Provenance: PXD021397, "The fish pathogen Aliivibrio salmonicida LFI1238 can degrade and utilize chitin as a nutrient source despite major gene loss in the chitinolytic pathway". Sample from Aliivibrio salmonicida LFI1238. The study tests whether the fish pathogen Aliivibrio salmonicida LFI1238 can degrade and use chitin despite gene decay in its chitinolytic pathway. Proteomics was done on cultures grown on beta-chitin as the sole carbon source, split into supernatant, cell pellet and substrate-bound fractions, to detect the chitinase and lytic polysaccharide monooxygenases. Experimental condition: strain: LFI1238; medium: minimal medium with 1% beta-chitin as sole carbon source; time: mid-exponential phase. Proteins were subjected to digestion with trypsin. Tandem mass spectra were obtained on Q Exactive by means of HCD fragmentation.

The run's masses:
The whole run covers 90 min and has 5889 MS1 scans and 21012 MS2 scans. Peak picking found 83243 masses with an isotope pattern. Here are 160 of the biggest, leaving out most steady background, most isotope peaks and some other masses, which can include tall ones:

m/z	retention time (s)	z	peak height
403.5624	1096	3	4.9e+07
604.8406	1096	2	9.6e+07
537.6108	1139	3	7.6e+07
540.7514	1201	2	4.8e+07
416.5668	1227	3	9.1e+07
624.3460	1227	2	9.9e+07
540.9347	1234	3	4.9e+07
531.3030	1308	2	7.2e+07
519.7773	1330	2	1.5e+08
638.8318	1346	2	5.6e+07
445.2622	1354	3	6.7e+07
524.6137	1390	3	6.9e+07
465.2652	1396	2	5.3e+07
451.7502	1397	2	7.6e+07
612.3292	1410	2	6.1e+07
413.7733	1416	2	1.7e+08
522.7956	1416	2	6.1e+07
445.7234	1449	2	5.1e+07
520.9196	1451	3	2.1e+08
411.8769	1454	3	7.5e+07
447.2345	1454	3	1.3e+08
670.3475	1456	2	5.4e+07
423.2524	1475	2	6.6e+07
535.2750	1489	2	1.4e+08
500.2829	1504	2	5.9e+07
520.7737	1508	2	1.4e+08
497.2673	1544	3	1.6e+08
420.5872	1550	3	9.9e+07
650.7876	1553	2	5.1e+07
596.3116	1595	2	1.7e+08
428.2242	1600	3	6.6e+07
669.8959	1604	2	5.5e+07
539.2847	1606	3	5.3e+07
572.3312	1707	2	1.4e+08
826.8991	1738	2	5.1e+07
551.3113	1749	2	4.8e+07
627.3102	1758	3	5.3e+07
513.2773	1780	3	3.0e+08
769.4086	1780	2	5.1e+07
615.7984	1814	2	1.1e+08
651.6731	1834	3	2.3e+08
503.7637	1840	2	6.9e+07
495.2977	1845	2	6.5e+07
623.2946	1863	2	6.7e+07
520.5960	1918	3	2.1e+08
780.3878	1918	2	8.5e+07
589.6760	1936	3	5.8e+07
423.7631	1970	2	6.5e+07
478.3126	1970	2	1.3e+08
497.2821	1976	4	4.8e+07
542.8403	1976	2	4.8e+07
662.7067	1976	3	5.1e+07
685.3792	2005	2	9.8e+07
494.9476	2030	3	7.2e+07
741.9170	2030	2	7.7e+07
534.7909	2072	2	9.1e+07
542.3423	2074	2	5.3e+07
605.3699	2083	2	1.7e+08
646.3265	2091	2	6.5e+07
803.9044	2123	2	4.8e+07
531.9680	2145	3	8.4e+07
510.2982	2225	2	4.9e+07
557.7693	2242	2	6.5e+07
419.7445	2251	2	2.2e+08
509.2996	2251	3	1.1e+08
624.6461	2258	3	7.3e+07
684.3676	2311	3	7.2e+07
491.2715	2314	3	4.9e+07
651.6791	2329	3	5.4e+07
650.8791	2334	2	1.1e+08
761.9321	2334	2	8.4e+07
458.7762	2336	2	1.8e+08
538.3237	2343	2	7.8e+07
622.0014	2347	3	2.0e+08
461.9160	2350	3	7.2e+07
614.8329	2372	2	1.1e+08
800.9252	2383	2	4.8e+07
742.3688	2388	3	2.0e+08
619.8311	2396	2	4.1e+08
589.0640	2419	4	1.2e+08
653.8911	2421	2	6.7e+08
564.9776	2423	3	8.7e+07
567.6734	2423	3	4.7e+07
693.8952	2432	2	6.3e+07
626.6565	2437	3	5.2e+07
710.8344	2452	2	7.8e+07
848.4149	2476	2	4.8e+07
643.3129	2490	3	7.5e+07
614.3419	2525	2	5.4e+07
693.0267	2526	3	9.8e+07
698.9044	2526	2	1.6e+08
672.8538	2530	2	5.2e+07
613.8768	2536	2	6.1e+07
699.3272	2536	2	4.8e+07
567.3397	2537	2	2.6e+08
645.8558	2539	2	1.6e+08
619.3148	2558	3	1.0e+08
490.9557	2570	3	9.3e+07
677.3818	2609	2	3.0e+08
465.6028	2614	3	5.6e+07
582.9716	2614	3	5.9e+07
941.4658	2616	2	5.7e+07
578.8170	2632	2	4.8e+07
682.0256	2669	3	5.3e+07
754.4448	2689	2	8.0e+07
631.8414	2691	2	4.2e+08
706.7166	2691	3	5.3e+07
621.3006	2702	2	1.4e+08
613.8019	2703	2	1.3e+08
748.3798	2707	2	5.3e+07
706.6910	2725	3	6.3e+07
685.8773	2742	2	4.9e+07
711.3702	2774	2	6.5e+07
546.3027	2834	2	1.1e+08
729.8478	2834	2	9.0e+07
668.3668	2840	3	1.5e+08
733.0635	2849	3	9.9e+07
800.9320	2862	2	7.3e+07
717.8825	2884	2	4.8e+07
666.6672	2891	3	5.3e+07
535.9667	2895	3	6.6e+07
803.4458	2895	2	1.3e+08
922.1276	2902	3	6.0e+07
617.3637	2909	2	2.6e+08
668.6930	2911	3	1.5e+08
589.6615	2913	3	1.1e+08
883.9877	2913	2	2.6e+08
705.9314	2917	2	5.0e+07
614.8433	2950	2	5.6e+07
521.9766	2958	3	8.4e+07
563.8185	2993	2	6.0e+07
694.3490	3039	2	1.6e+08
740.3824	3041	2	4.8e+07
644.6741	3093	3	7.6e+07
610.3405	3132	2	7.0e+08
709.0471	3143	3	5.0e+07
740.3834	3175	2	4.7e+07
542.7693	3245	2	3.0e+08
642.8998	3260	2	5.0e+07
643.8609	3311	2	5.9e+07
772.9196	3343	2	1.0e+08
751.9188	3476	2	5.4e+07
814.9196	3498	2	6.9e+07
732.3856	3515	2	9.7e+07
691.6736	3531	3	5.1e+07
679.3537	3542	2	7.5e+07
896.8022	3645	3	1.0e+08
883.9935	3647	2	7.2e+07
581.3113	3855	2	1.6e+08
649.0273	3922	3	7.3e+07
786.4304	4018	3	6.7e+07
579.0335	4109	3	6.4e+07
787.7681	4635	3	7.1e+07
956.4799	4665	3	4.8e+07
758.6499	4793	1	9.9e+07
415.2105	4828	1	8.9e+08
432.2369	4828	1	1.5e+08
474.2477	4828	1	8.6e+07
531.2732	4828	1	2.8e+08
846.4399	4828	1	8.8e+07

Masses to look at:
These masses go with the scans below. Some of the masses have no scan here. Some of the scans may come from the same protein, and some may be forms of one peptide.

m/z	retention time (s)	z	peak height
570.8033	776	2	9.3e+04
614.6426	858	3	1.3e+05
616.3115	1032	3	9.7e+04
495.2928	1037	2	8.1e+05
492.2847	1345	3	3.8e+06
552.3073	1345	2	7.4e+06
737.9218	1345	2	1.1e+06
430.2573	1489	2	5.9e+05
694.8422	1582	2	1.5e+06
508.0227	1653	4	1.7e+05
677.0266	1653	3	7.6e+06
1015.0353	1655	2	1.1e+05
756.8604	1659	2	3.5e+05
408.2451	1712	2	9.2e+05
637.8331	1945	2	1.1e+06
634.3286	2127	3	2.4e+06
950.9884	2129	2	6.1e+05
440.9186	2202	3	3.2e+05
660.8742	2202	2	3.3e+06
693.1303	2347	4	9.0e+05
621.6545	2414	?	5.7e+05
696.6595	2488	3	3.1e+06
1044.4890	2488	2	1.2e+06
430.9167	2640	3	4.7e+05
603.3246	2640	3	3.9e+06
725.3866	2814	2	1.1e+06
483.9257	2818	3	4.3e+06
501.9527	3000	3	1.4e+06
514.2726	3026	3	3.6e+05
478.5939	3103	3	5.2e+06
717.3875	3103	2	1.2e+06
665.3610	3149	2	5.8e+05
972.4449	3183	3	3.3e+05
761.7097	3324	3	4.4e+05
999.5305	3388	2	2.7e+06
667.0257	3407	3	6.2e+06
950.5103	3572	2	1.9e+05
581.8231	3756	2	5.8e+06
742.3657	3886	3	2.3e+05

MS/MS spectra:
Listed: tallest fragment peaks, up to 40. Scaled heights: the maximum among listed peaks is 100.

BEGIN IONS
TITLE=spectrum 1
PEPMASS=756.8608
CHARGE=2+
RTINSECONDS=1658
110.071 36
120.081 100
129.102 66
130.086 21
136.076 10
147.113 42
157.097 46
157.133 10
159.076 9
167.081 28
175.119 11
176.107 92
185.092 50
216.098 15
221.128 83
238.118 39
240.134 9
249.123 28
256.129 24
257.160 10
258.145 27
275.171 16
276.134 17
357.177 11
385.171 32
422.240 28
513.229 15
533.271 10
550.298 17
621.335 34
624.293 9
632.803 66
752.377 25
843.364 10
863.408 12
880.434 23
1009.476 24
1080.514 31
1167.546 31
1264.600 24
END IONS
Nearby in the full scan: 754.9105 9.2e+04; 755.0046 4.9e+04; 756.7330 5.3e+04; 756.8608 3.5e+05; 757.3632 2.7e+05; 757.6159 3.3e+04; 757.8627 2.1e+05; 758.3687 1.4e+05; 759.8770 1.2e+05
Matched peaks: imm F = 120.081 | a2+ = 221.128 | y11++ = 632.803 | y1-H2O+ = 129.102 | internal PS = 185.092 | internal PS-CO = 157.097 | y1+ = 147.113 | internal PSA-H2O = 238.118 | y5+ = 621.335 | internal PSAE = 385.171 | y9+ = 1080.514 | y10+ = 1167.546 | y3+ = 422.240 | b2+ = 249.123 | internal PS-H2O = 167.081 | y2-NH3+ = 258.145 | y6+ = 752.377 | internal PSA = 256.129 | y11+ = 1264.600 | y8+ = 1009.476 | y7+ = 880.434 | y1-NH3+ = 130.086 | internal QF = 276.134 | y4+ = 550.298 | y2+ = 275.171 | internal PSAEQ = 513.229 | y7-NH3+ = 863.408 | internal TPSA = 357.177 | y2-H2O+ = 257.160 | y4-NH3+ = 533.271 | internal SA = 159.076 | y11-NH3++ = 624.293
Putative peptide: FTPSAEQMAQFQK (99%)

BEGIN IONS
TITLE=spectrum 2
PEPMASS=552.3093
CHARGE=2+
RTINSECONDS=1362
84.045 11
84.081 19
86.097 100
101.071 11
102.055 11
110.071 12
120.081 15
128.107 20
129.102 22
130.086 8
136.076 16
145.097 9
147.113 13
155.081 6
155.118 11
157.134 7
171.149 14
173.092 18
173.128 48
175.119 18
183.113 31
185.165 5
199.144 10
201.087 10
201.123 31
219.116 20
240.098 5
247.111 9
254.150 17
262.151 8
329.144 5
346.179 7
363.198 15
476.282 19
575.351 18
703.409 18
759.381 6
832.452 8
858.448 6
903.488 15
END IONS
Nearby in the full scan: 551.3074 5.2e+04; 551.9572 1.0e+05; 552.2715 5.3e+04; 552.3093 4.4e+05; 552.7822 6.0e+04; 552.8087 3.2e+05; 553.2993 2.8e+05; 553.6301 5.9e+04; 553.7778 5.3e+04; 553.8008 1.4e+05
Matched peaks: imm L/I = 86.097 | a2+ = 173.128 | b2+ = 201.123 | b2-H2O+ = 183.113 | y4+ = 476.282 | y1+ = 175.119 | y5+ = 575.351 | y6+ = 703.409 | internal TA = 173.092 | b3-H2O+ = 254.150 | y8+ = 903.488 | y3+ = 363.198 | imm Q = 101.071 | imm E = 102.055 | imm E-H2O = 84.045 | internal AE = 201.087 | internal TA-CO = 145.097 | y7+ = 832.452 | y2+ = 262.151 | internal TA-H2O = 155.081 | internal AEQ = 329.144
Putative peptide: VTAEQVLTSR (99%)

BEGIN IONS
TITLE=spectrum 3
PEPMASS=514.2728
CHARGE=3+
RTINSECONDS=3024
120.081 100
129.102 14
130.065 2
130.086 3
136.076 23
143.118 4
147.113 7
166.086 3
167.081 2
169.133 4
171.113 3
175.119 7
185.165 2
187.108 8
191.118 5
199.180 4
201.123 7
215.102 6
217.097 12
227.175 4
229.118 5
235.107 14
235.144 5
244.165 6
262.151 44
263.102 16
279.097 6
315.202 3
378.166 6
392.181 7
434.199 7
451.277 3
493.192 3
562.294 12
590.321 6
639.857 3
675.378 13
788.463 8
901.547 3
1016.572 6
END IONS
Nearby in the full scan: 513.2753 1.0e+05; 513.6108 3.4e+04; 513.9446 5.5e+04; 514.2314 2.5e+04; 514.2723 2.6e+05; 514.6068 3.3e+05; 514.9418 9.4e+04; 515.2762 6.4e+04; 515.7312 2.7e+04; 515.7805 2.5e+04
Matched peaks: imm F = 120.081 | y2+ = 262.151 | imm Y = 136.076 | b2+ = 263.102 | a2+ = 235.107 | y6+ = 675.378 | y5+ = 562.294 | y7+ = 788.463 | internal DV-CO = 187.108 | y4+ = 434.199 | internal DL-CO = 201.123 | y1+ = 175.119 | internal YDL = 392.181 | internal DVY = 378.166 | internal DV = 215.102 | y10++ = 590.321 | y9+ = 1016.572 | internal YD = 279.097 | internal DL = 229.118 | internal LL-CO = 199.180 | internal LL = 227.175 | y8+ = 901.547 | y11++ = 639.857 | y8++ = 451.277 | internal DVYD = 493.192
Putative peptide: FDVYDLLLKGDSR (99%)

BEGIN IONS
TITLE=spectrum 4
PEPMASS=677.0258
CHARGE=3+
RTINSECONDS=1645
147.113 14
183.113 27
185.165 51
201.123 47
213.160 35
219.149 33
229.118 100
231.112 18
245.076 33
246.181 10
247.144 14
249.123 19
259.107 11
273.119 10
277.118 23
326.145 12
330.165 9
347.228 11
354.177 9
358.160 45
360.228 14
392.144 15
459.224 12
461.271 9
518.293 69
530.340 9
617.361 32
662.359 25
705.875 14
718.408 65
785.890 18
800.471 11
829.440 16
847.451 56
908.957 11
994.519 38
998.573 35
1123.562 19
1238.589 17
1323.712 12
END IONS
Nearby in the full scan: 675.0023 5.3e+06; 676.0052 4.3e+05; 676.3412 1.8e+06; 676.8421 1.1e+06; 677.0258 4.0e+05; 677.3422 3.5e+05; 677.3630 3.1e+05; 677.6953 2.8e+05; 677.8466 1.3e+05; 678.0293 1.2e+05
Matched peaks: a2+ = 185.165 | b2+ = 213.160 | y9+ = 998.573 | y12++ = 662.359 | y14++ = 785.890 | y1+ = 147.113 | b3+ = 360.228 | y13++ = 705.875 | internal PNN = 326.145 | y12+ = 1323.712 | y7+ = 800.471 | y16++ = 908.957 | internal TGN = 273.119 | y4+ = 530.340
Putative peptide: LVFVC(cam)SPNNPTGNVINRK (99%)

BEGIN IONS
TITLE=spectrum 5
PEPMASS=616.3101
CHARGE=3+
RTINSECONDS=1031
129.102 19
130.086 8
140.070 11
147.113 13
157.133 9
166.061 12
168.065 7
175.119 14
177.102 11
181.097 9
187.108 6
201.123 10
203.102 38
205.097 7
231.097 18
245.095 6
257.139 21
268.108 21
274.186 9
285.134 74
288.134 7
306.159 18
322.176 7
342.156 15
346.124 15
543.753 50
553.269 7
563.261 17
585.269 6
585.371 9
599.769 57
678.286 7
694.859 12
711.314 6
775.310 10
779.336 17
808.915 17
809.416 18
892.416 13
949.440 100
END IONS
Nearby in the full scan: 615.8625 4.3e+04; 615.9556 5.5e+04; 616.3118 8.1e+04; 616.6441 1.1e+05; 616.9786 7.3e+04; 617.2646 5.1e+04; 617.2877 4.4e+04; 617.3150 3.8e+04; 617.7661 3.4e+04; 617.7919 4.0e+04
Matched peaks: a2+ = 203.102 | y1-H2O+ = 129.102 | y14++ isotope = 809.416 | b2+ = 231.097 | y14++ = 808.915 | b3+ = 346.124 | y1+ = 147.113 | y12++ = 694.859 | y1-NH3+ = 130.086
Putative peptide: TEDIDTVSRGEQQIQK (90%)

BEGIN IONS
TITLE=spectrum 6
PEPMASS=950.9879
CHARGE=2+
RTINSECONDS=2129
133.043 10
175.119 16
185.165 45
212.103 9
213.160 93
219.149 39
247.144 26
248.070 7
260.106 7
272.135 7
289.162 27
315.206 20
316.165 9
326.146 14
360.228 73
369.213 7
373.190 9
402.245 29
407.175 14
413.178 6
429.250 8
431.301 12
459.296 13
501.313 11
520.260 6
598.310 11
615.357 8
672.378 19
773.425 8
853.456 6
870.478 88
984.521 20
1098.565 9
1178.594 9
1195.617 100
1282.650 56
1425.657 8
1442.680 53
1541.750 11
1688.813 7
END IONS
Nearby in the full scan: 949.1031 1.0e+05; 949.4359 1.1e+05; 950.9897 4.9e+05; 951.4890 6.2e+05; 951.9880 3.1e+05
Compared with scan 4, this peptide measures about 128.09 Da lighter. The peaks in common include scan 4's b2+ and b3+. Shifted by that mass, divided by the ion's charge: that scan's y4+ to 402.245 (y3+ here), y7+ to 672.378 (y6+ here), y9+ to 870.478 (y8+ here), y12+ to 1195.617 (y11+ here), y12++ to 598.310 (y11++ here).
Matched peaks: y11+ = 1195.617 | b2+ = 213.160 | y8+ = 870.478 | b3+ = 360.228 | y12+ = 1282.650 | y13+ = 1442.680 | a2+ = 185.165 | internal VF-CO = 219.149 | y3+ = 402.245 | y2+ = 289.162 | internal VF = 247.144 | y9+ = 984.521 | y6+ = 672.378 | y1+ = 175.119 | internal PNN = 326.146 | internal FVC(cam) = 407.175 | b4+ = 459.296 | a4+ = 431.301 | y11++ = 598.310 | y4+ = 501.313 | y14+ = 1541.750 | imm C(cam) = 133.043 | y10+ = 1098.565 | internal PN = 212.103 | y11-NH3+ = 1178.594 | y13-NH3+ = 1425.657 | y7+ = 773.425 | y5+ = 615.357 | y2-NH3+ = 272.135 | internal C(cam)S = 248.070 | internal VC(cam) = 260.106 | y15+ = 1688.813 | y8-NH3+ = 853.456 | internal SPNN = 413.178
Putative peptide: LVFVC(cam)SPNNPTGNVINR (99%)

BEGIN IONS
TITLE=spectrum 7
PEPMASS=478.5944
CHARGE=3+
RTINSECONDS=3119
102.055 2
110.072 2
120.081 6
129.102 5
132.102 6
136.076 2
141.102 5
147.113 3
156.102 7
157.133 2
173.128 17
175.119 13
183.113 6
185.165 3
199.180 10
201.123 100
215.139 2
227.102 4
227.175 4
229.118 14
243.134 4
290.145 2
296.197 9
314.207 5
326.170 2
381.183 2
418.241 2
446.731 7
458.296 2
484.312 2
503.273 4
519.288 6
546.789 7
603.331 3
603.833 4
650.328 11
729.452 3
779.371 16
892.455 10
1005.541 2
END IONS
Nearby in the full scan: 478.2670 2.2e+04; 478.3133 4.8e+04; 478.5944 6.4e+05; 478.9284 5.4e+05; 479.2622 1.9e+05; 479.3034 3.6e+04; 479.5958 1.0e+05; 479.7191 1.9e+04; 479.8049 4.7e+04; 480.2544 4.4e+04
Matched peaks: a2+ = 201.123 | y6+ = 779.371 | b2+ = 229.118 | y1+ = 175.119 | y5+ = 650.328 | y7+ = 892.455 | internal IL-CO = 199.180 | y7++ = 446.731 | y9++ = 546.789 | y4+ = 519.288 | a3+ = 314.207 | y8++ = 503.273 | internal LE = 243.134 | internal IL = 227.175 | y10++ isotope = 603.833 | y10++ = 603.331 | y6-H2O++ = 381.183 | y3+ = 418.241 | y2+ = 290.145 | y8+ = 1005.541 | internal LE-CO = 215.139 | imm E = 102.055
Putative peptide: DILSLLEMTKDR (99%)

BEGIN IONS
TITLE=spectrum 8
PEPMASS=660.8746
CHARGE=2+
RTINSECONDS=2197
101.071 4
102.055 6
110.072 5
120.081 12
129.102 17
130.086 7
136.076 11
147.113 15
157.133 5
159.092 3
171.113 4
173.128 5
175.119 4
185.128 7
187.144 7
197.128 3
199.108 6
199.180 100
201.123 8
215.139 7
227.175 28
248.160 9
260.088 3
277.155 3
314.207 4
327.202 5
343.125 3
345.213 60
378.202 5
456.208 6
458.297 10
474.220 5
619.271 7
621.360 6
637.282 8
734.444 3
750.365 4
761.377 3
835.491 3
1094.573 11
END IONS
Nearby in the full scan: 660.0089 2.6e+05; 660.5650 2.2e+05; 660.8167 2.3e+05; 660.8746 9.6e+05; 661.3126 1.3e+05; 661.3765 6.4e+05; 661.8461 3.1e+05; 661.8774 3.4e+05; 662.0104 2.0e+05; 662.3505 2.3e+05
Matched peaks: a2+ = 199.180 | y3+ = 345.213 | b2+ = 227.175 | y1-H2O+ = 129.102 | y1+ = 147.113 | imm Y = 136.076 | y10+ = 1094.573 | y4+ = 458.297 | y2+ = 248.160 | internal LS = 201.123 | y1-NH3+ = 130.086 | internal TL-CO = 187.144 | internal TL = 215.139 | y5+ = 621.360 | internal PT = 199.108 | internal LS-CO = 173.128 | y3-H2O+ = 327.202 | internal TLY = 378.202 | internal PT-CO = 171.113 | b3+ = 314.207 | y7+ = 835.491 | y6+ = 734.444 | internal LY = 277.155 | internal TL-H2O = 197.128 | internal SGD = 260.088
Putative peptide: LLSGDTLYIPTK (99%)

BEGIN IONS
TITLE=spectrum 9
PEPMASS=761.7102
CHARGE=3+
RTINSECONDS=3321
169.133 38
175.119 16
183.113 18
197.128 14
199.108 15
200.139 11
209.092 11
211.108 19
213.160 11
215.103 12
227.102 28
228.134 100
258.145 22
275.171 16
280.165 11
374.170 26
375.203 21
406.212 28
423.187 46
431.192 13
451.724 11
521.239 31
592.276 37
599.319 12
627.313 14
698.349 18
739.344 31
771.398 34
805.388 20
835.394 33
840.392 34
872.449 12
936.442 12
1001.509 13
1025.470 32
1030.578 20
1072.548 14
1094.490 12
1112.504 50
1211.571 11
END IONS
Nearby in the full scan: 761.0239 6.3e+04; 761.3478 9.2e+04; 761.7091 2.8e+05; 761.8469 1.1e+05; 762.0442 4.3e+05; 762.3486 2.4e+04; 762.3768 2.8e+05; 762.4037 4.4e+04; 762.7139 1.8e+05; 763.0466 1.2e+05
Matched peaks: b2+ = 228.134 | y10+ = 1112.504 | internal PV-CO = 169.133 | y5+ = 592.276 | y7+ = 840.392 | y9+ = 1025.470 | y6+ = 739.344 | y4+ = 521.239 | y3+ = 406.212 | internal PE = 227.102 | internal FPE = 374.170 | y2-NH3+ = 258.145 | b3+ = 375.203 | b7+ = 805.388 | b2-NH3+ = 211.108 | y2+ = 275.171 | internal PE-CO = 199.108 | internal PEFGPV = 627.313 | b10+ = 1072.548 | internal PV = 197.128 | internal PEFG = 431.192 | b9+ = 1001.509 | y10-H2O+ = 1094.490 | y11+ = 1211.571 | internal PE-H2O = 209.092 | a2+ = 200.139
Putative peptide: LNFPEFGPVAVSGQTFADMQK (99%)

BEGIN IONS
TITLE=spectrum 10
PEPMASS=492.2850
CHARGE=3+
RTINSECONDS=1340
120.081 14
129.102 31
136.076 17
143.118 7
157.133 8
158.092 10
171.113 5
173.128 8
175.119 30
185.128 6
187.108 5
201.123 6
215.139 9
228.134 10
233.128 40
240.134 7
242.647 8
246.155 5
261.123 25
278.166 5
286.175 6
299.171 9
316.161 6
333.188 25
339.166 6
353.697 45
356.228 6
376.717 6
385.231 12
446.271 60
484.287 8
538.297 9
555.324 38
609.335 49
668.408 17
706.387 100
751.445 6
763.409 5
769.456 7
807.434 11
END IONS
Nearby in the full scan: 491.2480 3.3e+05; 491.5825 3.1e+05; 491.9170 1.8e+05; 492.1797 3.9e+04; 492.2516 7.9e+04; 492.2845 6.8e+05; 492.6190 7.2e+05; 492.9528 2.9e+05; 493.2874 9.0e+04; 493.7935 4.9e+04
Matched peaks: y6+ = 706.387 | y4+ = 446.271 | y5+ = 609.335 | y6++ = 353.697 | internal PY-CO = 233.128 | b5+ = 555.324 | y1+ = 175.119 | y3+ = 333.188 | internal PY = 261.123 | imm Y = 136.076 | b6+ = 668.408 | b2-H2O++ = 120.081 | b7++ = 385.231 | y7+ = 807.434 | internal QV = 228.134 | y1-NH3+ = 158.092 | internal LT = 215.139 | internal VQA = 299.171 | b5-NH3+ = 538.297 | internal AL-CO = 157.133 | b4++ = 242.647 | b4+ = 484.287 | internal LS-CO = 173.128 | b2-NH3+ = 240.134 | b7+ = 769.456 | internal AL = 185.128 | internal LS = 201.123 | b7-NH3++ = 376.717 | internal ALT = 286.175 | b7-H2O+ = 751.445 | y3-NH3+ = 316.161 | b3+ = 356.228 | y2+ = 246.155 | b5++ = 278.166
Putative peptide: KQVQALTPYLSAR (99%)

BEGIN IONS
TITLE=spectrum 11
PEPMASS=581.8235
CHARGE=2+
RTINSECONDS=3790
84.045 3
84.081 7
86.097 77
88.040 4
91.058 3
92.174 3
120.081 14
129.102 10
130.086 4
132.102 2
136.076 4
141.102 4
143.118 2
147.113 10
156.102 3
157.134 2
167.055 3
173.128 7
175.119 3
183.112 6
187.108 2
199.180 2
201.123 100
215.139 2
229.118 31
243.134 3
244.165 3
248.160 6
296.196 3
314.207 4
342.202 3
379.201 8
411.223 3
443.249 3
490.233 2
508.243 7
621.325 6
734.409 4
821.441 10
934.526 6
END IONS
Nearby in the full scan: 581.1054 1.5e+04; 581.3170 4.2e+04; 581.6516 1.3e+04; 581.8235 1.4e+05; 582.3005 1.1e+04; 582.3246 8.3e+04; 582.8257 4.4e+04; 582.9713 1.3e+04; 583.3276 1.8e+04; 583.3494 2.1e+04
Compared with scan 7, the neutral mass is about 271.13 Da lighter. Shared peaks include scan 7's b2+. Shifted by that mass: scan 7's y3+ to 147.113 (y1+ here), y4+ to 248.160 (y2+ here), y5+ to 379.201 (y3+ here), y6+ to 508.243 (y4+ here), y7+ to 621.325 (y5+ here).
Matched peaks: a2+ = 201.123 | imm L/I = 86.097 | b2+ = 229.118 | y7+ = 821.441 | y1+ = 147.113 | y1-H2O+ = 129.102 | y3+ = 379.201 | imm K-NH3 = 84.081 | y4+ = 508.243 | y2+ = 248.160 | y8+ = 934.526 | y5+ = 621.325 | y1-NH3+ = 130.086 | a3+ = 314.207 | a1+ = 88.040 | y6+ = 734.409 | internal SLLE = 443.249 | internal LE = 243.134 | b3+ = 342.202 | y7++ = 411.223 | imm E-H2O = 84.045 | internal LE-CO = 215.139 | y4-H2O+ = 490.233
Putative peptide: DILSLLEMTK (99%)

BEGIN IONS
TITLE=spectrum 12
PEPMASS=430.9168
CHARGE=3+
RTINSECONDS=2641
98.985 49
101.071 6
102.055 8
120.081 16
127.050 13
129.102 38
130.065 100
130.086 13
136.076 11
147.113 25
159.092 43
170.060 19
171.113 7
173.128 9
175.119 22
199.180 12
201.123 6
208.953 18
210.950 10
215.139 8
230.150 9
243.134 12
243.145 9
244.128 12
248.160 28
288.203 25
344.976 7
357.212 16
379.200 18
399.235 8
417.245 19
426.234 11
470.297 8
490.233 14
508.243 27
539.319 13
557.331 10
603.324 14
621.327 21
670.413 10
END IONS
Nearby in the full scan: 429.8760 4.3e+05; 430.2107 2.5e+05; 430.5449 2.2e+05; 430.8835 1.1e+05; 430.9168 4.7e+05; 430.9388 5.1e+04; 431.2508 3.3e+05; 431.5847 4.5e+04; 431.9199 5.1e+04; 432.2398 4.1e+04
Relative to scan 11, the neutral mass is about 128.10 Da heavier. The peaks in common include that scan's y1+, y2+, y3+, y4+ and y5+. Moved by the same mass: scan 11's b2+ to 357.212 (b3+ here), b3+ to 470.297 (b4+ here).
Matched peaks: y1-H2O+ = 129.102 | y2+ = 248.160 | y4+ = 508.243 | y1+ = 147.113 | y5+ = 621.327 | y3+ = 379.200 | b3+ = 357.212 | y4-H2O+ = 490.233 | y1-NH3+ = 130.086 | b5-H2O+ = 539.319 | b2+ = 244.128 | b5+ = 557.331 | b6+ = 670.413 | y2-H2O+ = 230.150 | b4+ = 470.297 | imm E = 102.055
Putative peptide: KDILSLLEMTK (99%)

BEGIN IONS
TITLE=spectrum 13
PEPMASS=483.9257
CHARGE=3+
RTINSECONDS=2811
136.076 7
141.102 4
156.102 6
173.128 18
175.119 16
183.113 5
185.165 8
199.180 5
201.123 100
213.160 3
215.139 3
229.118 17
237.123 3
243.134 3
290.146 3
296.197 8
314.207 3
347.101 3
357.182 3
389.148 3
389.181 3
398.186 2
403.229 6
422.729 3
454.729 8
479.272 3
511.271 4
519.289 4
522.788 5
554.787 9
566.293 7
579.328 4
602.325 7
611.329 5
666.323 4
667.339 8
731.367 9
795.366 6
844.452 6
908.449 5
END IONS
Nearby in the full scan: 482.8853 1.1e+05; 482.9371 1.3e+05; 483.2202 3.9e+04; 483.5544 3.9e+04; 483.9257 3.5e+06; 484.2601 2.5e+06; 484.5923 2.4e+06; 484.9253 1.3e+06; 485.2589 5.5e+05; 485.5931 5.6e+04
Compared with scan 7, this peptide measures about 15.99 Da heavier. Recurring here: scan 7's b2+, y1+, y2+ and y4+. Moved by the same mass, divided by the ion's charge: scan 7's y5+ to 666.323, y6+ to 795.366, y7+ to 908.449, y7++ to 454.729, y8++ to 511.271.
Matched peaks: a2+ = 201.123 | b2+ = 229.118 | y1+ = 175.119 | y6-CH4SO+ = 731.367 | y9++ = 554.787 | y7++ = 454.729 | y10-H2O++ = 602.325 | y6+ = 795.366 | y7-CH4SO+ = 844.452 | y10++ = 611.329 | y9-CH4SO++ = 522.788 | y7+ = 908.449 | y8++ = 511.271 | y5+ = 666.323 | y10-CH4SO++ = 579.328 | y4+ = 519.289 | y7-CH4SO++ = 422.729 | a3+ = 314.207 | y6-H2O++ = 389.181 | internal LE = 243.134 | y8-CH4SO++ = 479.272 | internal LE-CO = 215.139 | y2+ = 290.146 | y6++ = 398.186
Putative peptide: DILSLLEM(ox)TKDR (99%)

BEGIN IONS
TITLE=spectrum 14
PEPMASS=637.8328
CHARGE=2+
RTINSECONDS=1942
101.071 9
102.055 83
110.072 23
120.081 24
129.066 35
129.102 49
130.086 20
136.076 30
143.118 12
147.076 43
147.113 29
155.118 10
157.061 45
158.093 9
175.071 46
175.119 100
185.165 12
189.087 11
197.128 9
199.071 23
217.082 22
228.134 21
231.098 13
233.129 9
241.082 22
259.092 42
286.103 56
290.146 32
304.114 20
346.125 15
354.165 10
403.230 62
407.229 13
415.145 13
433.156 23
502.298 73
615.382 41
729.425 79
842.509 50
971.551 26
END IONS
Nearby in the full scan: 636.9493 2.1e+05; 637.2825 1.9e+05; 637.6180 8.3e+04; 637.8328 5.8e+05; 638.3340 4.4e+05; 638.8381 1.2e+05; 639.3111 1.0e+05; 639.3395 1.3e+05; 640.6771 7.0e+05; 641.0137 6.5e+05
Matched peaks: y1+ = 175.119 | imm E = 102.055 | y6+ = 729.425 | y4+ = 502.298 | y3+ = 403.230 | b3-H2O+ = 286.103 | y7+ = 842.509 | b2+ = 175.071 | b2-H2O+ = 157.061 | a2+ = 147.076 | internal EE = 259.092 | y5+ = 615.382 | y2+ = 290.146 | y8+ = 971.551 | internal SE-H2O = 199.071 | b4+ = 433.156 | internal SE = 217.082 | internal EE-H2O = 241.082 | internal LN = 228.134 | b3+ = 304.114 | internal SEE = 346.125 | b4-H2O+ = 415.145 | internal EE-CO = 231.098 | internal SE-CO = 189.087 | y1-NH3+ = 158.093
Putative peptide: SSEELNLVIDR (99%)

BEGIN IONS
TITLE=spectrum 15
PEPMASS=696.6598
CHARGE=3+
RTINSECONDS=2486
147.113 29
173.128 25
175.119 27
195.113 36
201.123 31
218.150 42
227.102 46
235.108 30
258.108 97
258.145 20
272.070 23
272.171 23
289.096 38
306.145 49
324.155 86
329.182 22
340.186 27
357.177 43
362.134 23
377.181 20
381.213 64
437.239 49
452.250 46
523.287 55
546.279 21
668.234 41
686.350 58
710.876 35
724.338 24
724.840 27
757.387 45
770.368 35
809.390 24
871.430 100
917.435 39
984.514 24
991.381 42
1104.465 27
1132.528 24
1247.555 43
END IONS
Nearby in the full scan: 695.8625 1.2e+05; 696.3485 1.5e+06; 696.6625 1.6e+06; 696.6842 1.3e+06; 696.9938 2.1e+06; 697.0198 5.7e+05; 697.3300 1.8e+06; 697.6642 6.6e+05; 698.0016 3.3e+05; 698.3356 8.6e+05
Matched peaks: y8+ = 871.430 | internal PPE = 324.155 | y3+ = 381.213 | y6+ = 686.350 | y5+ = 523.287 | internal AYA = 306.145 | internal PPEL = 437.239 | y4+ = 452.250 | internal PE = 227.102 | y7+ = 757.387 | y2+ = 218.150 | b8+ = 991.381 | b5+ = 668.234 | internal C(cam)Q = 289.096 | internal PP = 195.113 | y13++ = 710.876 | y2-NH3+ = 201.123 | internal AY = 235.108 | y1+ = 147.113 | b9+ = 1104.465 | internal PEL = 340.186 | y9+ = 984.514 | b3-H2O+ = 362.134 | internal AYAA = 377.181
Putative peptide: YSEC(cam)QPPELINAYAAYAK (99%)
Likely co-fragmented peptide: GAEVIGISIDSQFSHNAWR, 3+, precursor 696.35. Ions: y1+ = 175.119 | b3+ = 258.108 | b4+ = 357.177 | y4+ = 546.279 | y6+ = 770.368 | y7+ = 917.435 | y9+ = 1132.528 | y10+ = 1247.555

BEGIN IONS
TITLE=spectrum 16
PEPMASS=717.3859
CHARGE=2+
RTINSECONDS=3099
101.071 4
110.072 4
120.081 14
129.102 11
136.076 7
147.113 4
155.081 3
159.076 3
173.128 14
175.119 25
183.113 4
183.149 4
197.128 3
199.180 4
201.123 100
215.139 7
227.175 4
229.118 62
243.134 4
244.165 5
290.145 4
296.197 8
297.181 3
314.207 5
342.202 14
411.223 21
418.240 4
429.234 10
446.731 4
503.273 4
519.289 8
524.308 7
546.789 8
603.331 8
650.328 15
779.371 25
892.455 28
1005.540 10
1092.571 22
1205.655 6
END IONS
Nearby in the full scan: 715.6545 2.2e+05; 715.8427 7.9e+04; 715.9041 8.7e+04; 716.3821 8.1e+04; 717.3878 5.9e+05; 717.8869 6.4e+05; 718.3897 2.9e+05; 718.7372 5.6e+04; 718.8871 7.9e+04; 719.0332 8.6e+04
The same neutral mass as scan 7, at another charge and at about the same time. The peaks in common include that scan's y5+, y6+, y7+, y7++, y8+, y8++, y9++ and y10++.
Matched peaks: a2+ = 201.123 | b2+ = 229.118 | y7+ = 892.455 | y1+ = 175.119 | y6+ = 779.371 | y9+ = 1092.571 | b4-H2O+ = 411.223 | y5+ = 650.328 | b3+ = 342.202 | y8+ = 1005.540 | b4+ = 429.234 | y4+ = 519.289 | y9++ = 546.789 | y10++ = 603.331 | internal LE-CO = 215.139 | b5-H2O+ = 524.308 | y10+ = 1205.655 | a3+ = 314.207 | internal IL-CO = 199.180 | internal IL = 227.175 | y8++ = 503.273 | y2+ = 290.145 | internal LE = 243.134 | y3+ = 418.240 | y7++ = 446.731
Putative peptide: DILSLLEMTKDR (99%)

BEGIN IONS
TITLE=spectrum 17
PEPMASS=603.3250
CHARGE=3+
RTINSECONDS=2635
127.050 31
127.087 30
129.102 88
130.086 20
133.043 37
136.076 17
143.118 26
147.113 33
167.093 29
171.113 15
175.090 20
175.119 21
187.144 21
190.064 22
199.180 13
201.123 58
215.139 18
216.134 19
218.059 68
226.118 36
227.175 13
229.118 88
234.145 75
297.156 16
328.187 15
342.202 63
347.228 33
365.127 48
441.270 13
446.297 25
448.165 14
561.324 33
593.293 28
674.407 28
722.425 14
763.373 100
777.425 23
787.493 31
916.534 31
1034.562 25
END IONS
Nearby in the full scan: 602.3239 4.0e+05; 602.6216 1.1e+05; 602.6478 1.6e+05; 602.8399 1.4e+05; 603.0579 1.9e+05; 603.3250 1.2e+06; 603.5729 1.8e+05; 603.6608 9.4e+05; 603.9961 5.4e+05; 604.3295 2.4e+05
Matched peaks: y1-H2O+ = 129.102 | internal ID = 229.118 | y2+ = 234.145 | b2+ = 218.059 | internal LID = 342.202 | internal LS = 201.123 | b3+ = 365.127 | a1+ = 133.043 | y5+ = 561.324 | y3+ = 347.228 | y1+ = 147.113 | y8+ = 916.534 | y7+ = 787.493 | y6+ = 674.407 | y4+ = 446.297 | a2+ = 190.064 | y1-NH3+ = 130.086 | y2-H2O+ = 216.134 | y4-NH3++ = 215.139 | internal IDV = 328.187 | b4-H2O+ = 448.165 | y13++ = 722.425 | internal LI-CO = 199.180 | internal LIDV = 441.270 | internal LI = 227.175
Putative peptide: C(cam)GFTLANKELIDVLSK (99%)

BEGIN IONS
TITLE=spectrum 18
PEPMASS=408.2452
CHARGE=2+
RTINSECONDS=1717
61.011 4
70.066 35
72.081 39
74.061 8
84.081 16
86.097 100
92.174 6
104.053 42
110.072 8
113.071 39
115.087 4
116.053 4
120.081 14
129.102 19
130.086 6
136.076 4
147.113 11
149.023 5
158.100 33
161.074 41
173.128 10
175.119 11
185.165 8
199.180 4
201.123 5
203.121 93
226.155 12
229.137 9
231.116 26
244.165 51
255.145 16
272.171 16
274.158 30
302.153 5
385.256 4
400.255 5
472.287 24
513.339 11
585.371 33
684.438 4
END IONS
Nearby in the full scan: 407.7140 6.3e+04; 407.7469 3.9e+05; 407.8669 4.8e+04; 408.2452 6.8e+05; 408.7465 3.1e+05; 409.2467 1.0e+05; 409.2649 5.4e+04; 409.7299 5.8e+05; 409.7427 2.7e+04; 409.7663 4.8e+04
Matched peaks: imm L/I = 86.097 | a2+ = 203.121 | imm M = 104.053 | imm V = 72.081 | imm P = 70.066 | y5+ = 585.371 | b2+ = 231.116 | y4+ = 472.287 | y2+ = 272.171 | y2-NH3+ = 255.145 | y1+ = 175.119 | internal IS-CO = 173.128 | internal IS = 201.123 | y6+ = 684.438 | y3+ = 385.256
Putative peptide: MVISIPR (99%)

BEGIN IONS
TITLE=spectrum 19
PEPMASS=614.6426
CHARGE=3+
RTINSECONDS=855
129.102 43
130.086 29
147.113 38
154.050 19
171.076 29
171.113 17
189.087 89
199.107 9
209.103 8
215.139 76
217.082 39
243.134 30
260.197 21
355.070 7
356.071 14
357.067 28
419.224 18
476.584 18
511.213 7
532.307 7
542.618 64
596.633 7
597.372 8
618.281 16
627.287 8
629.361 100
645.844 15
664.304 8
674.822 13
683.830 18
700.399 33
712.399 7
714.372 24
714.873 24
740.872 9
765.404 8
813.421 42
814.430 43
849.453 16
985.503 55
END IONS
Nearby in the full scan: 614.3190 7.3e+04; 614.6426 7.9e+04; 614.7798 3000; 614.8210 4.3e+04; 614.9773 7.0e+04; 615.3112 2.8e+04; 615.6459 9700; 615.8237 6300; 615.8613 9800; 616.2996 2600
Matched peaks: a2+ = 189.087 | y14+++ = 542.618 | y1-H2O+ = 129.102 | y14++ = 813.421 | b2+ = 217.082 | y1+ = 147.113 | y1-NH3+ = 130.086 | y12++ isotope = 714.873 | y12++ = 714.372 | y2+ = 260.197 | y7+ = 849.453 | y11++ = 645.844 | y5+ = 597.372 | internal PTHAQE = 664.304 | y6+ = 712.399
Putative peptide: SEPTHAQELHDHSLLK (99%)
Likely co-fragmented peptide: LEGNNAPLGSQK, 2+, precursor 614.32. Ions: b2+ = 243.134 | y4+ = 419.224 | y5+ = 532.307 | y6+ = 629.361 | y7+ = 700.399 | y10+ = 985.503

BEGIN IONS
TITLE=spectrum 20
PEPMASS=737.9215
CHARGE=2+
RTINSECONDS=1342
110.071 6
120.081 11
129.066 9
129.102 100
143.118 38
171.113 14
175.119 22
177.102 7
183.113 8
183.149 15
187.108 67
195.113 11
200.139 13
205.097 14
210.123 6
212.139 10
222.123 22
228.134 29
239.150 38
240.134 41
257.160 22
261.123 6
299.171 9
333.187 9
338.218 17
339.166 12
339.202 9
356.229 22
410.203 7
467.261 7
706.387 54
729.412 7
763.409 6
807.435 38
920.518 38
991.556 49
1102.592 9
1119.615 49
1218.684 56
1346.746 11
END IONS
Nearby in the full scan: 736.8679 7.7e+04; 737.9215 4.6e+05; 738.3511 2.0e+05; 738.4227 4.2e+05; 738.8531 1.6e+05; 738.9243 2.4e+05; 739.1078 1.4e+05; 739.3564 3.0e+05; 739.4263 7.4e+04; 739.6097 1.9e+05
The same neutral mass as scan 10, in a different charge state and at about the same time. Recurring here: that scan's b3+, y1+, y3+, y6+ and y7+.
Matched peaks: y11+ = 1218.684 | y6+ = 706.387 | y10+ = 1119.615 | y9+ = 991.556 | b2-NH3+ = 240.134 | y8+ = 920.518 | b2-H2O+ = 239.150 | y7+ = 807.435 | internal QV = 228.134 | b2+ = 257.160 | y1+ = 175.119 | b3+ = 356.229 | b3-H2O+ = 338.218 | internal QV-CO = 200.139 | y12+ = 1346.746 | y3+ = 333.187 | b3-NH3+ = 339.202 | internal VQA = 299.171 | y10-NH3+ = 1102.592 | b4-NH3+ = 467.261 | parent-NH3++ = 729.412 | internal PY = 261.123
Putative peptide: KQVQALTPYLSAR (99%)

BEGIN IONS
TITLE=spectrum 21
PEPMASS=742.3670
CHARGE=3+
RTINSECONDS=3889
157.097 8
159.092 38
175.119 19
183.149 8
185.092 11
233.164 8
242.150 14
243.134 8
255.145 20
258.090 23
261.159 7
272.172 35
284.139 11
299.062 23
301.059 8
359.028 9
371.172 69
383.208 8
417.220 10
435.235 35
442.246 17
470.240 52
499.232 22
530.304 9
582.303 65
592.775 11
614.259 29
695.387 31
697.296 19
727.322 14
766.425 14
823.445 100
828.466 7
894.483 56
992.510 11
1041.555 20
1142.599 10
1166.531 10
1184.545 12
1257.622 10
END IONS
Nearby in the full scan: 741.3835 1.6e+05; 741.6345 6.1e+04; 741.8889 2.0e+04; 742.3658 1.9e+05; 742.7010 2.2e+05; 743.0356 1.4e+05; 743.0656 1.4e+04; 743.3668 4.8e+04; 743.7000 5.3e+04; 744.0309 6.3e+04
Matched peaks: y7+ = 823.445 | b3+ = 371.172 | y4+ = 582.303 | y8+ = 894.483 | b4+ = 470.240 | imm W = 159.092 | y3+ = 435.235 | y2+ = 272.172 | y5+ = 695.387 | internal PC(cam)LQD = 614.259 | internal PC(cam) = 258.090 | internal PC(cam)LQ = 499.232 | y2-NH3+ = 255.145 | y9+ = 1041.555 | y1+ = 175.119 | a4+ = 442.246 | b6+ = 727.322 | y6+ = 766.425 | internal LQ = 242.150 | b10+ = 1184.545 | internal PW = 284.139 | b2+ = 185.092 | y11+ = 1257.622 | y10+ = 1142.599 | b10-H2O+ = 1166.531 | internal LF-CO = 233.164 | internal PWV = 383.208 | a2+ = 157.097 | internal LF = 261.159
Putative peptide: SPWVPC(cam)LQDTFAGALFYPR (99%)

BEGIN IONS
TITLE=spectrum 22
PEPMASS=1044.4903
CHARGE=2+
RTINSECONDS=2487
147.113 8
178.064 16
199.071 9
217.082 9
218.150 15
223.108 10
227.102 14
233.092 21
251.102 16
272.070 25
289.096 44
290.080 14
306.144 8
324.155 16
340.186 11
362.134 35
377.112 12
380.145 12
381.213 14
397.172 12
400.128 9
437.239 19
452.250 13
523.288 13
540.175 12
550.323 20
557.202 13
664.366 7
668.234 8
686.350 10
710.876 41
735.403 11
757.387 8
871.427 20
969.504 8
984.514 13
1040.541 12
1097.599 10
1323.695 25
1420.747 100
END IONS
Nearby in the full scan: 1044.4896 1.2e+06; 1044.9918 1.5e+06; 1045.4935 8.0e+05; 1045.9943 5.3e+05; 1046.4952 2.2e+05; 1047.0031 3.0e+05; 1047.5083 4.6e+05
The same neutral mass as scan 15, in a different charge state and at about the same time. Recurring here: that scan's y3+, y4+, y5+, y6+, y7+, y8+, y9+ and y13++.
Matched peaks: y13+ = 1420.747 | internal C(cam)Q = 289.096 | y13++ = 710.876 | b3-H2O+ = 362.134 | internal EC(cam)-H2O = 272.070 | y12+ = 1323.695 | b2-H2O+ = 233.092 | y8+ = 871.427 | internal PPELI = 550.323 | internal PPEL = 437.239 | internal PPE = 324.155 | b2+ = 251.102 | y2+ = 218.150 | internal EC(cam) = 290.080 | y3+ = 381.213 | internal PE = 227.102 | y5+ = 523.288 | y4+ = 452.250 | y9+ = 984.514 | internal SEC(cam) = 377.112 | b3+ = 380.145 | b4+ = 540.175 | internal PEL = 340.186 | y6+ = 686.350 | a2+ = 223.108 | y10+ = 1097.599 | internal SE = 217.082 | internal SE-H2O = 199.071 | y7+ = 757.387 | b5+ = 668.234 | internal AYA = 306.144 | y1+ = 147.113 | internal PPELIN = 664.366
Putative peptide: YSEC(cam)QPPELINAYAAYAK (99%)

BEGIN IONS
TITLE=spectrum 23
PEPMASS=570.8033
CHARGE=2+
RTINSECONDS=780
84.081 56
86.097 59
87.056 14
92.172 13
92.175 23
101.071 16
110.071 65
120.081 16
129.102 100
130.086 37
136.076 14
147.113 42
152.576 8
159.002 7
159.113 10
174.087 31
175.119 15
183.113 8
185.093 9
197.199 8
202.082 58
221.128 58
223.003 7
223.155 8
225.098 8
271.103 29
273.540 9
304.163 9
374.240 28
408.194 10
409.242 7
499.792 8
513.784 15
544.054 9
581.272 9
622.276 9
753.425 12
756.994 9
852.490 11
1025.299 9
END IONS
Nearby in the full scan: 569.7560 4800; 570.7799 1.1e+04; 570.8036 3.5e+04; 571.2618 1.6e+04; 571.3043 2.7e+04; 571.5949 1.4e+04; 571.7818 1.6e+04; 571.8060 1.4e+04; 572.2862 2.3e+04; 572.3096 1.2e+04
Matched peaks: y1-H2O+ = 129.102 | imm H = 110.071 | imm L/I = 86.097 | b2+ = 202.082 | imm K-NH3 = 84.081 | y1+ = 147.113 | y1-NH3+ = 130.086 | a2+ = 174.087 | b3-H2O+ = 271.103 | y4+ = 374.240 | y10++ = 513.784 | a1+ = 87.056 | y7+ = 753.425 | y8+ = 852.490
Putative peptide: NSSVELHGAVK (95%)

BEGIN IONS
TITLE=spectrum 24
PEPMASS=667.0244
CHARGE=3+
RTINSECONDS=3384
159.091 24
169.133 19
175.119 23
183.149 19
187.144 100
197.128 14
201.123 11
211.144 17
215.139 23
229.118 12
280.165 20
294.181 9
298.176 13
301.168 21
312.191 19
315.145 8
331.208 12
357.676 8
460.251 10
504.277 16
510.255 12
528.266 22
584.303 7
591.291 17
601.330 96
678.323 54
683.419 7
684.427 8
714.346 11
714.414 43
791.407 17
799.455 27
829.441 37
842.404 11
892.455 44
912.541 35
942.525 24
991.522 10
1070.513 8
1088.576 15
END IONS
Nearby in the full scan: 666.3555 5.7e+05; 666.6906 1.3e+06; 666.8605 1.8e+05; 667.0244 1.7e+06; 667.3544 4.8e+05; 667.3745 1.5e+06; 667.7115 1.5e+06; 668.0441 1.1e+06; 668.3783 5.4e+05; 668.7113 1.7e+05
Matched peaks: a2+ = 187.144 | y5+ = 601.330 | y6+ = 714.414 | y7+ = 829.441 | imm W = 159.091 | y8+ = 942.525 | b2+ = 215.139 | y1+ = 175.119 | internal PLTSE = 528.266 | y5++ = 301.168 | internal LPS-H2O = 280.165 | internal IP-CO = 183.149 | b3+ = 312.191 | internal IP = 211.144 | y4+ = 504.277 | b2-H2O+ = 197.128 | internal LPS = 298.176 | internal LD = 229.118 | internal PLTSEW = 714.346 | internal SI = 201.123 | b3-H2O+ = 294.181 | internal WQ = 315.145 | y5-NH3+ = 584.303
Putative peptide: TIPLTSEWQLDLPSIER as its M+1 isotope (99%)

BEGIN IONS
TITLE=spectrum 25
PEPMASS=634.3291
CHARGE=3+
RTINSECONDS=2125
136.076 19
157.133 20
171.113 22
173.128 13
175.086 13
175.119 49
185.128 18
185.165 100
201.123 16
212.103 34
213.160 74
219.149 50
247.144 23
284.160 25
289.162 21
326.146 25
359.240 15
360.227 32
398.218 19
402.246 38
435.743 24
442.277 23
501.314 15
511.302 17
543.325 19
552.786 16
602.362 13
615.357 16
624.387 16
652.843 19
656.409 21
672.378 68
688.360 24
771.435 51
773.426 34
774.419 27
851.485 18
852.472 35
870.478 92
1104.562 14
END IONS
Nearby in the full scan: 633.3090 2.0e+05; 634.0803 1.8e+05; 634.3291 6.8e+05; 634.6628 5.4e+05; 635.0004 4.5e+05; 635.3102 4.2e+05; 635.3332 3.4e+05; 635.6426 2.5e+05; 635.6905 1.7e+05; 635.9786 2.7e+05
Same neutral mass as scan 6, at another charge and at about the same time. The peaks in common include that scan's y1+, y2+, y3+, y4+, y5+, y6+, y7+ and y8+.
Matched peaks: a2+ = 185.165 | y8+ = 870.478 | b2+ = 213.160 | y6+ = 672.378 | internal VF-CO = 219.149 | y1+ = 175.119 | y3+ = 402.246 | y8-H2O+ = 852.472 | y7+ = 773.426 | internal PN = 212.103 | b3+ = 360.227 | internal PNN = 326.146 | y8++ = 435.743 | internal VF = 247.144 | y2+ = 289.162 | y5+ = 615.357 | y4+ = 501.314
Putative peptide: LVFVC(cam)SPNNPTGNVINR (99%)

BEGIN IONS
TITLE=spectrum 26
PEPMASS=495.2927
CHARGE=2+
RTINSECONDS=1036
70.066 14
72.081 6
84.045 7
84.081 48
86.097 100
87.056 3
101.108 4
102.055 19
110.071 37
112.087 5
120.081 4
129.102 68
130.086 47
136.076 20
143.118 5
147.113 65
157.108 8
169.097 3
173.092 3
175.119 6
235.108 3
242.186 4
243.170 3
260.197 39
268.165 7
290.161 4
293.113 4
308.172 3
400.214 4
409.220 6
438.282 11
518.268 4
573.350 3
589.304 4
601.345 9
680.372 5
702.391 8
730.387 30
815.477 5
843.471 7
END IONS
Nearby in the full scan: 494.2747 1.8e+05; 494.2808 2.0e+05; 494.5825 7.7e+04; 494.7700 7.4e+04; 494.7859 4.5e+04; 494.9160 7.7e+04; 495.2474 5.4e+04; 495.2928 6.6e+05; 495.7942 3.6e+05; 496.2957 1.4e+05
Matched peaks: imm L/I = 86.097 | y1-H2O+ = 129.102 | y1+ = 147.113 | imm K-NH3 = 84.081 | y1-NH3+ = 130.086 | y2+ = 260.197 | b6+ = 730.387 | imm Y = 136.076 | imm E = 102.055 | imm P = 70.066 | b4+ = 438.282 | b5+ = 601.345 | a6+ = 702.391 | imm E-H2O = 84.045 | b7+ = 843.471 | a7+ = 815.477 | imm R-NH3 = 112.087 | y2-H2O+ = 242.186 | imm K = 101.108 | internal YE = 293.113 | internal PA = 169.097 | a5+ = 573.350 | b3-NH3+ = 308.172 | y2-NH3+ = 243.170
Putative peptide: RPAIYELK (99%)

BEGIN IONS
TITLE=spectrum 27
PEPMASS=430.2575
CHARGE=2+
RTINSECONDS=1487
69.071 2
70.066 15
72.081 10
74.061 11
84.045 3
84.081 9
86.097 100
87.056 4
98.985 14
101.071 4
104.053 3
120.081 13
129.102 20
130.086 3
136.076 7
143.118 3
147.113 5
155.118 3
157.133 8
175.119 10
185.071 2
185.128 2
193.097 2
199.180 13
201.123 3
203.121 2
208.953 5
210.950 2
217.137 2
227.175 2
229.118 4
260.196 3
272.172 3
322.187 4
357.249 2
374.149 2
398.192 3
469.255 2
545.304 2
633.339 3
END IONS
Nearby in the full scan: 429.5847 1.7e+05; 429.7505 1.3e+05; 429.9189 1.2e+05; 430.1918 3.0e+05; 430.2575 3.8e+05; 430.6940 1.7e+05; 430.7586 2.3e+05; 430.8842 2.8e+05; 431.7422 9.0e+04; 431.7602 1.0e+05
Matched peaks: imm L/I = 86.097 | y1-H2O+ = 129.102 | a2+ = 199.180 | imm K-NH3 = 84.081 | y1+ = 147.113 | imm Q = 101.071 | imm N = 87.056 | y2+ = 260.196 | imm Q-NH3 = 84.045 | y5+ = 633.339 | y1-NH3+ = 130.086 | imm M = 104.053 | internal NMQ = 374.149 | b2+ = 227.175
Putative peptide: ILNMQLK (90%)

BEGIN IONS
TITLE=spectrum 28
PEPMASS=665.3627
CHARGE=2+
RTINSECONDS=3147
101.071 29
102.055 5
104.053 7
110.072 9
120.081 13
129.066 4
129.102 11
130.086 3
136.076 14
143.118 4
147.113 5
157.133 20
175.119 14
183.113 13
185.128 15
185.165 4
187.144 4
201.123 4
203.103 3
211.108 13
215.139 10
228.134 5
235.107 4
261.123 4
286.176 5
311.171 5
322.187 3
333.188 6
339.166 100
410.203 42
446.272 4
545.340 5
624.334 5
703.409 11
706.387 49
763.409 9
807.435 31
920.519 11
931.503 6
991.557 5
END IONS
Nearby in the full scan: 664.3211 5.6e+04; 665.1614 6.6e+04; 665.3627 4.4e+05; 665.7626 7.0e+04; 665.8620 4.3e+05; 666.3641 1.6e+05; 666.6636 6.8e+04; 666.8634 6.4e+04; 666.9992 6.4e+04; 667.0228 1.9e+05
Compared with scan 20, this peptide measures about 145.12 Da lighter. Recurring here: scan 20's y1+, y3+, y6+, y7+, y8+ and y9+. Shifted by that mass: scan 20's b3+ to 211.108 (b2+ here).
Matched peaks: b3+ = 339.166 | y6+ = 706.387 | b4+ = 410.203 | y7+ = 807.435 | imm Q = 101.071 | internal AL-CO = 157.133 | internal AL = 185.128 | y1+ = 175.119 | imm Y = 136.076 | a2+ = 183.113 | b2+ = 211.108 | y8+ = 920.519 | internal LT = 215.139 | y3+ = 333.188 | y9+ = 991.557 | a3+ = 311.171 | internal VQ = 228.134 | internal ALT = 286.176 | b6+ = 624.334 | internal PY = 261.123 | internal LT-CO = 187.144 | internal LS = 201.123 | y4+ = 446.272
Putative peptide: (pyro)-QVQALTPYLSAR (99%)

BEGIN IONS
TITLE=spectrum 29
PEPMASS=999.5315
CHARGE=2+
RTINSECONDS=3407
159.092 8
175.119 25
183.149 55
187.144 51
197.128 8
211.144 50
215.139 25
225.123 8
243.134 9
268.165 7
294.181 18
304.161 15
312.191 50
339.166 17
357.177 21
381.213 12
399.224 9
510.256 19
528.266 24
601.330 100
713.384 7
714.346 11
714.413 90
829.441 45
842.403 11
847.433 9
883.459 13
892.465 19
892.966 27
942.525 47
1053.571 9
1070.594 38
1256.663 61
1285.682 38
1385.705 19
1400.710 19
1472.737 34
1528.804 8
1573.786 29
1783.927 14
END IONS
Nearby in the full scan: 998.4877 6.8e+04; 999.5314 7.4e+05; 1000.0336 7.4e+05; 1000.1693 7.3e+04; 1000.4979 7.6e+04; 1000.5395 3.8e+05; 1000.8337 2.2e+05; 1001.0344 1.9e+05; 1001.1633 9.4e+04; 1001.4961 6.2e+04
Matched peaks: y5+ = 601.330 | y6+ = 714.413 | y10+ = 1256.663 | internal IP-CO = 183.149 | a2+ = 187.144 | b3+ = 312.191 | internal IP = 211.144 | y8+ = 942.525 | y7+ = 829.441 | y12+ = 1472.737 | y13+ = 1573.786 | y15++ isotope = 892.966 | y1+ = 175.119 | b2+ = 215.139 | internal PLTSE = 528.266 | internal QLD = 357.177 | y15++ = 892.465 | y11+ = 1385.705 | b3-H2O+ = 294.181 | y2+ = 304.161 | y15+ = 1783.927 | y15-H2O++ = 883.459 | internal PLTSEW = 714.346 | internal PLTS = 399.224 | internal IE = 243.134 | imm W = 159.092 | b2-H2O+ = 197.128 | internal IE-H2O = 225.123
Putative peptide: TIPLTSEWQLDLPSIER (99%)

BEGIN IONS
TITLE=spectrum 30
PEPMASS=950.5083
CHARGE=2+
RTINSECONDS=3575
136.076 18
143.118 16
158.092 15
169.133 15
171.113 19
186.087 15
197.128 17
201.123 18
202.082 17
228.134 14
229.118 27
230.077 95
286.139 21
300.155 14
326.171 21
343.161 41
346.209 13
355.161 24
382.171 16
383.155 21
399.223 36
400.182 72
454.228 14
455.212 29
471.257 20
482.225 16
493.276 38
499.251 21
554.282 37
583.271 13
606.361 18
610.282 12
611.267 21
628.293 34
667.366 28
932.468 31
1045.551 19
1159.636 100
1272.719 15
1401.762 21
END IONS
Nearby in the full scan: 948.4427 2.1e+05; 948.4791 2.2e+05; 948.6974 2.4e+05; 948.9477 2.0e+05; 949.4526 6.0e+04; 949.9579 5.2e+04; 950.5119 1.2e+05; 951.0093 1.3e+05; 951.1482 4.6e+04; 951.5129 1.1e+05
Matched peaks: nothing assigned
Putative peptide: no confident match

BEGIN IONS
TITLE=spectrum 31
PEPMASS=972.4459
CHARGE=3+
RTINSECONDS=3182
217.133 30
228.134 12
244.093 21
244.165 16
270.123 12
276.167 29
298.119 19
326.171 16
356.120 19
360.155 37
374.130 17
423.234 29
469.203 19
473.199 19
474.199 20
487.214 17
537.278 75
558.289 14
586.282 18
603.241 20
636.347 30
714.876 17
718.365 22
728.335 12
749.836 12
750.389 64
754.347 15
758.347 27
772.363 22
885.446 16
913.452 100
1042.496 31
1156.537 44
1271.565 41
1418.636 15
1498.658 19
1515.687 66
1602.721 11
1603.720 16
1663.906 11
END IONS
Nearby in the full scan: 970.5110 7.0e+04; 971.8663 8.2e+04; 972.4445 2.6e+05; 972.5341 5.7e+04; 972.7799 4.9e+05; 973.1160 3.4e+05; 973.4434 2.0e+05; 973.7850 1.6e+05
Matched peaks: y7+ = 913.452 | y4+ = 537.278 | y12+ = 1515.687 | y6+ = 750.389 | y9+ = 1156.537 | y10+ = 1271.565 | internal PFD = 360.155 | y8+ = 1042.496 | y5+ = 636.347 | y3+ = 423.234 | y2+ = 276.167 | y12++ = 758.347 | b8+ = 772.363 | internal NE = 244.093 | internal PFDNE = 603.241 | internal PFDN = 474.199 | b6-H2O+ = 469.203 | y12-NH3+ = 1498.658 | b7+ = 586.282 | b6+ = 487.214 | b9+ = 885.446 | y13+ isotope = 1603.720 | y11+ = 1418.636 | b8-H2O+ = 754.347 | a7+ = 558.289 | b3+ = 228.134 | y12-NH3++ = 749.836 | y13+ = 1602.721
Putative peptide: IGGSGDVWLNANESPFDNEYNVNFTR (99%)

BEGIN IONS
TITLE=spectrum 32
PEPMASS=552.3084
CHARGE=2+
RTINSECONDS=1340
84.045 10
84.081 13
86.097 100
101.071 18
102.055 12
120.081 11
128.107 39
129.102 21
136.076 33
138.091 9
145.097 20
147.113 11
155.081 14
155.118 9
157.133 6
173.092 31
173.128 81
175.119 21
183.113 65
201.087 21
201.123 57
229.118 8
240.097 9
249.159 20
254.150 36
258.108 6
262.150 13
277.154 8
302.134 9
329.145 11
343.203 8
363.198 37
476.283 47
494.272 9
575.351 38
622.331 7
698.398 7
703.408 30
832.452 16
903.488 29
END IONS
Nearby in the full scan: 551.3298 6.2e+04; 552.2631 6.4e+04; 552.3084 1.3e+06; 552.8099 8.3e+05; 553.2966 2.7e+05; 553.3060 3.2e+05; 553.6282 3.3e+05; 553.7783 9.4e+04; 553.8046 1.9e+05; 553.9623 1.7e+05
The same precursor as scan 2 and at about the same time. The peaks in common include that scan's y1+, y2+, y3+, y4+, y5+, y6+, y7+ and y8+.
Matched peaks: imm L/I = 86.097 | a2+ = 173.128 | b2-H2O+ = 183.113 | b2+ = 201.123 | y4+ = 476.283 | y5+ = 575.351 | y3+ = 363.198 | b3-H2O+ = 254.150 | internal TA = 173.092 | y6+ = 703.408 | y8+ = 903.488 | y1+ = 175.119 | internal AE = 201.087 | internal TA-CO = 145.097 | imm Q = 101.071 | y7+ = 832.452 | internal TA-H2O = 155.081 | y2+ = 262.150 | imm E = 102.055 | internal AEQ = 329.145 | imm E-H2O = 84.045 | internal EQ-H2O = 240.097 | internal TAE = 302.134 | y6-H2O++ = 343.203 | internal EQ = 258.108
Putative peptide: VTAEQVLTSR (99%)

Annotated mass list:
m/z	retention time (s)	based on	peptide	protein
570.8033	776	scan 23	NSSVELHGAVK	Periplasmic protein involved in polysaccharide export (B6EPI2)
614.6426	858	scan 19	SEPTHAQELHDHSLLK	aphB
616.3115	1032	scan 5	TEDIDTVSRGEQQIQK	Periplasmic protein involved in polysaccharide export (B6EPI2)
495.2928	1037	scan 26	RPAIYELK	Periplasmic protein involved in polysaccharide export (B6EPI2)
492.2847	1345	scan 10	KQVQALTPYLSAR	hisC
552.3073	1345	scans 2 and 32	VTAEQVLTSR	hisC
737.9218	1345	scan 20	KQVQALTPYLSAR	hisC
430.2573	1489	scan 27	ILNMQLK	Periplasmic protein involved in polysaccharide export (B6EPI2)
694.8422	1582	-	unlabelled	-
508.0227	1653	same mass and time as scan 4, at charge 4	LVFVC(cam)SPNNPTGNVINRK	hisC
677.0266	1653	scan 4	LVFVC(cam)SPNNPTGNVINRK	hisC
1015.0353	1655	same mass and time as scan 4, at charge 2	LVFVC(cam)SPNNPTGNVINRK	hisC
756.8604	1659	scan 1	FTPSAEQMAQFQK	Periplasmic protein involved in polysaccharide export (B6EPI2)
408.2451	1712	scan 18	MVISIPR	Periplasmic protein involved in polysaccharide export (B6EPI2)
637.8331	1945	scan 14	SSEELNLVIDR	Periplasmic protein involved in polysaccharide export (B6EPI2)
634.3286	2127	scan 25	LVFVC(cam)SPNNPTGNVINR	hisC
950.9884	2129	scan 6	LVFVC(cam)SPNNPTGNVINR	hisC
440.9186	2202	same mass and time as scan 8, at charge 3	LLSGDTLYIPTK	Periplasmic protein involved in polysaccharide export (B6EPI2)
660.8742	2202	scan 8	LLSGDTLYIPTK	Periplasmic protein involved in polysaccharide export (B6EPI2)
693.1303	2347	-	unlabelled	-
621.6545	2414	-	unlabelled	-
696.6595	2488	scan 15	YSEC(cam)QPPELINAYAAYAK	hisC
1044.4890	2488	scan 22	YSEC(cam)QPPELINAYAAYAK	hisC
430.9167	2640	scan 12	KDILSLLEMTK	hisC
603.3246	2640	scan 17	C(cam)GFTLANKELIDVLSK	hisC
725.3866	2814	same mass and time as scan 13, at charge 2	DILSLLEM(ox)TKDR	hisC
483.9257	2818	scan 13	DILSLLEM(ox)TKDR	hisC
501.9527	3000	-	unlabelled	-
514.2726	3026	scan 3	FDVYDLLLKGDSR	Periplasmic protein involved in polysaccharide export (B6EPI2)
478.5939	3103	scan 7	DILSLLEMTKDR	hisC
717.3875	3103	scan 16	DILSLLEMTKDR	hisC
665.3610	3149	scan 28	(pyro)-QVQALTPYLSAR	hisC
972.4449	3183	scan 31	IGGSGDVWLNANESPFDNEYNVNFTR	hisC
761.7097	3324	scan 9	LNFPEFGPVAVSGQTFADMQK	Periplasmic protein involved in polysaccharide export (B6EPI2)
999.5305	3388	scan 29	TIPLTSEWQLDLPSIER	hisC
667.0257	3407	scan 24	TIPLTSEWQLDLPSIER as its M+1 isotope	hisC
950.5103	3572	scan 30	unlabelled	-
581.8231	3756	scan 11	DILSLLEMTK	hisC
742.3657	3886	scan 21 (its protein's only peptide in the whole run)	SPWVPC(cam)LQDTFAGALFYPR	hemG (rests on one peptide)

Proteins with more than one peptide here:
- Scans 1, 3, 5, 8, 9, 14, 18, 23, 26 and 27: 10 peptides of Periplasmic protein involved in polysaccharide export (VSAL_I0277, B6EPI2). These scans cover residues 22-34, 133-143, 147-167, 245-257, 262-292, 495-510, 686-692 and 732-738 of its 869 residues.
- Scans 2, 4, 6, 7, 10, 11, 12, 13, 15, 16, 17, 20, 22, 24, 25, 28, 29, 31 and 32: 12 peptides of Histidinol-phosphate aminotransferase (hisC, B6EJ89). These scans cover residues 7-19, 21-46, 50-77, 121-137, 144-173 and 218-233 of its 346 residues.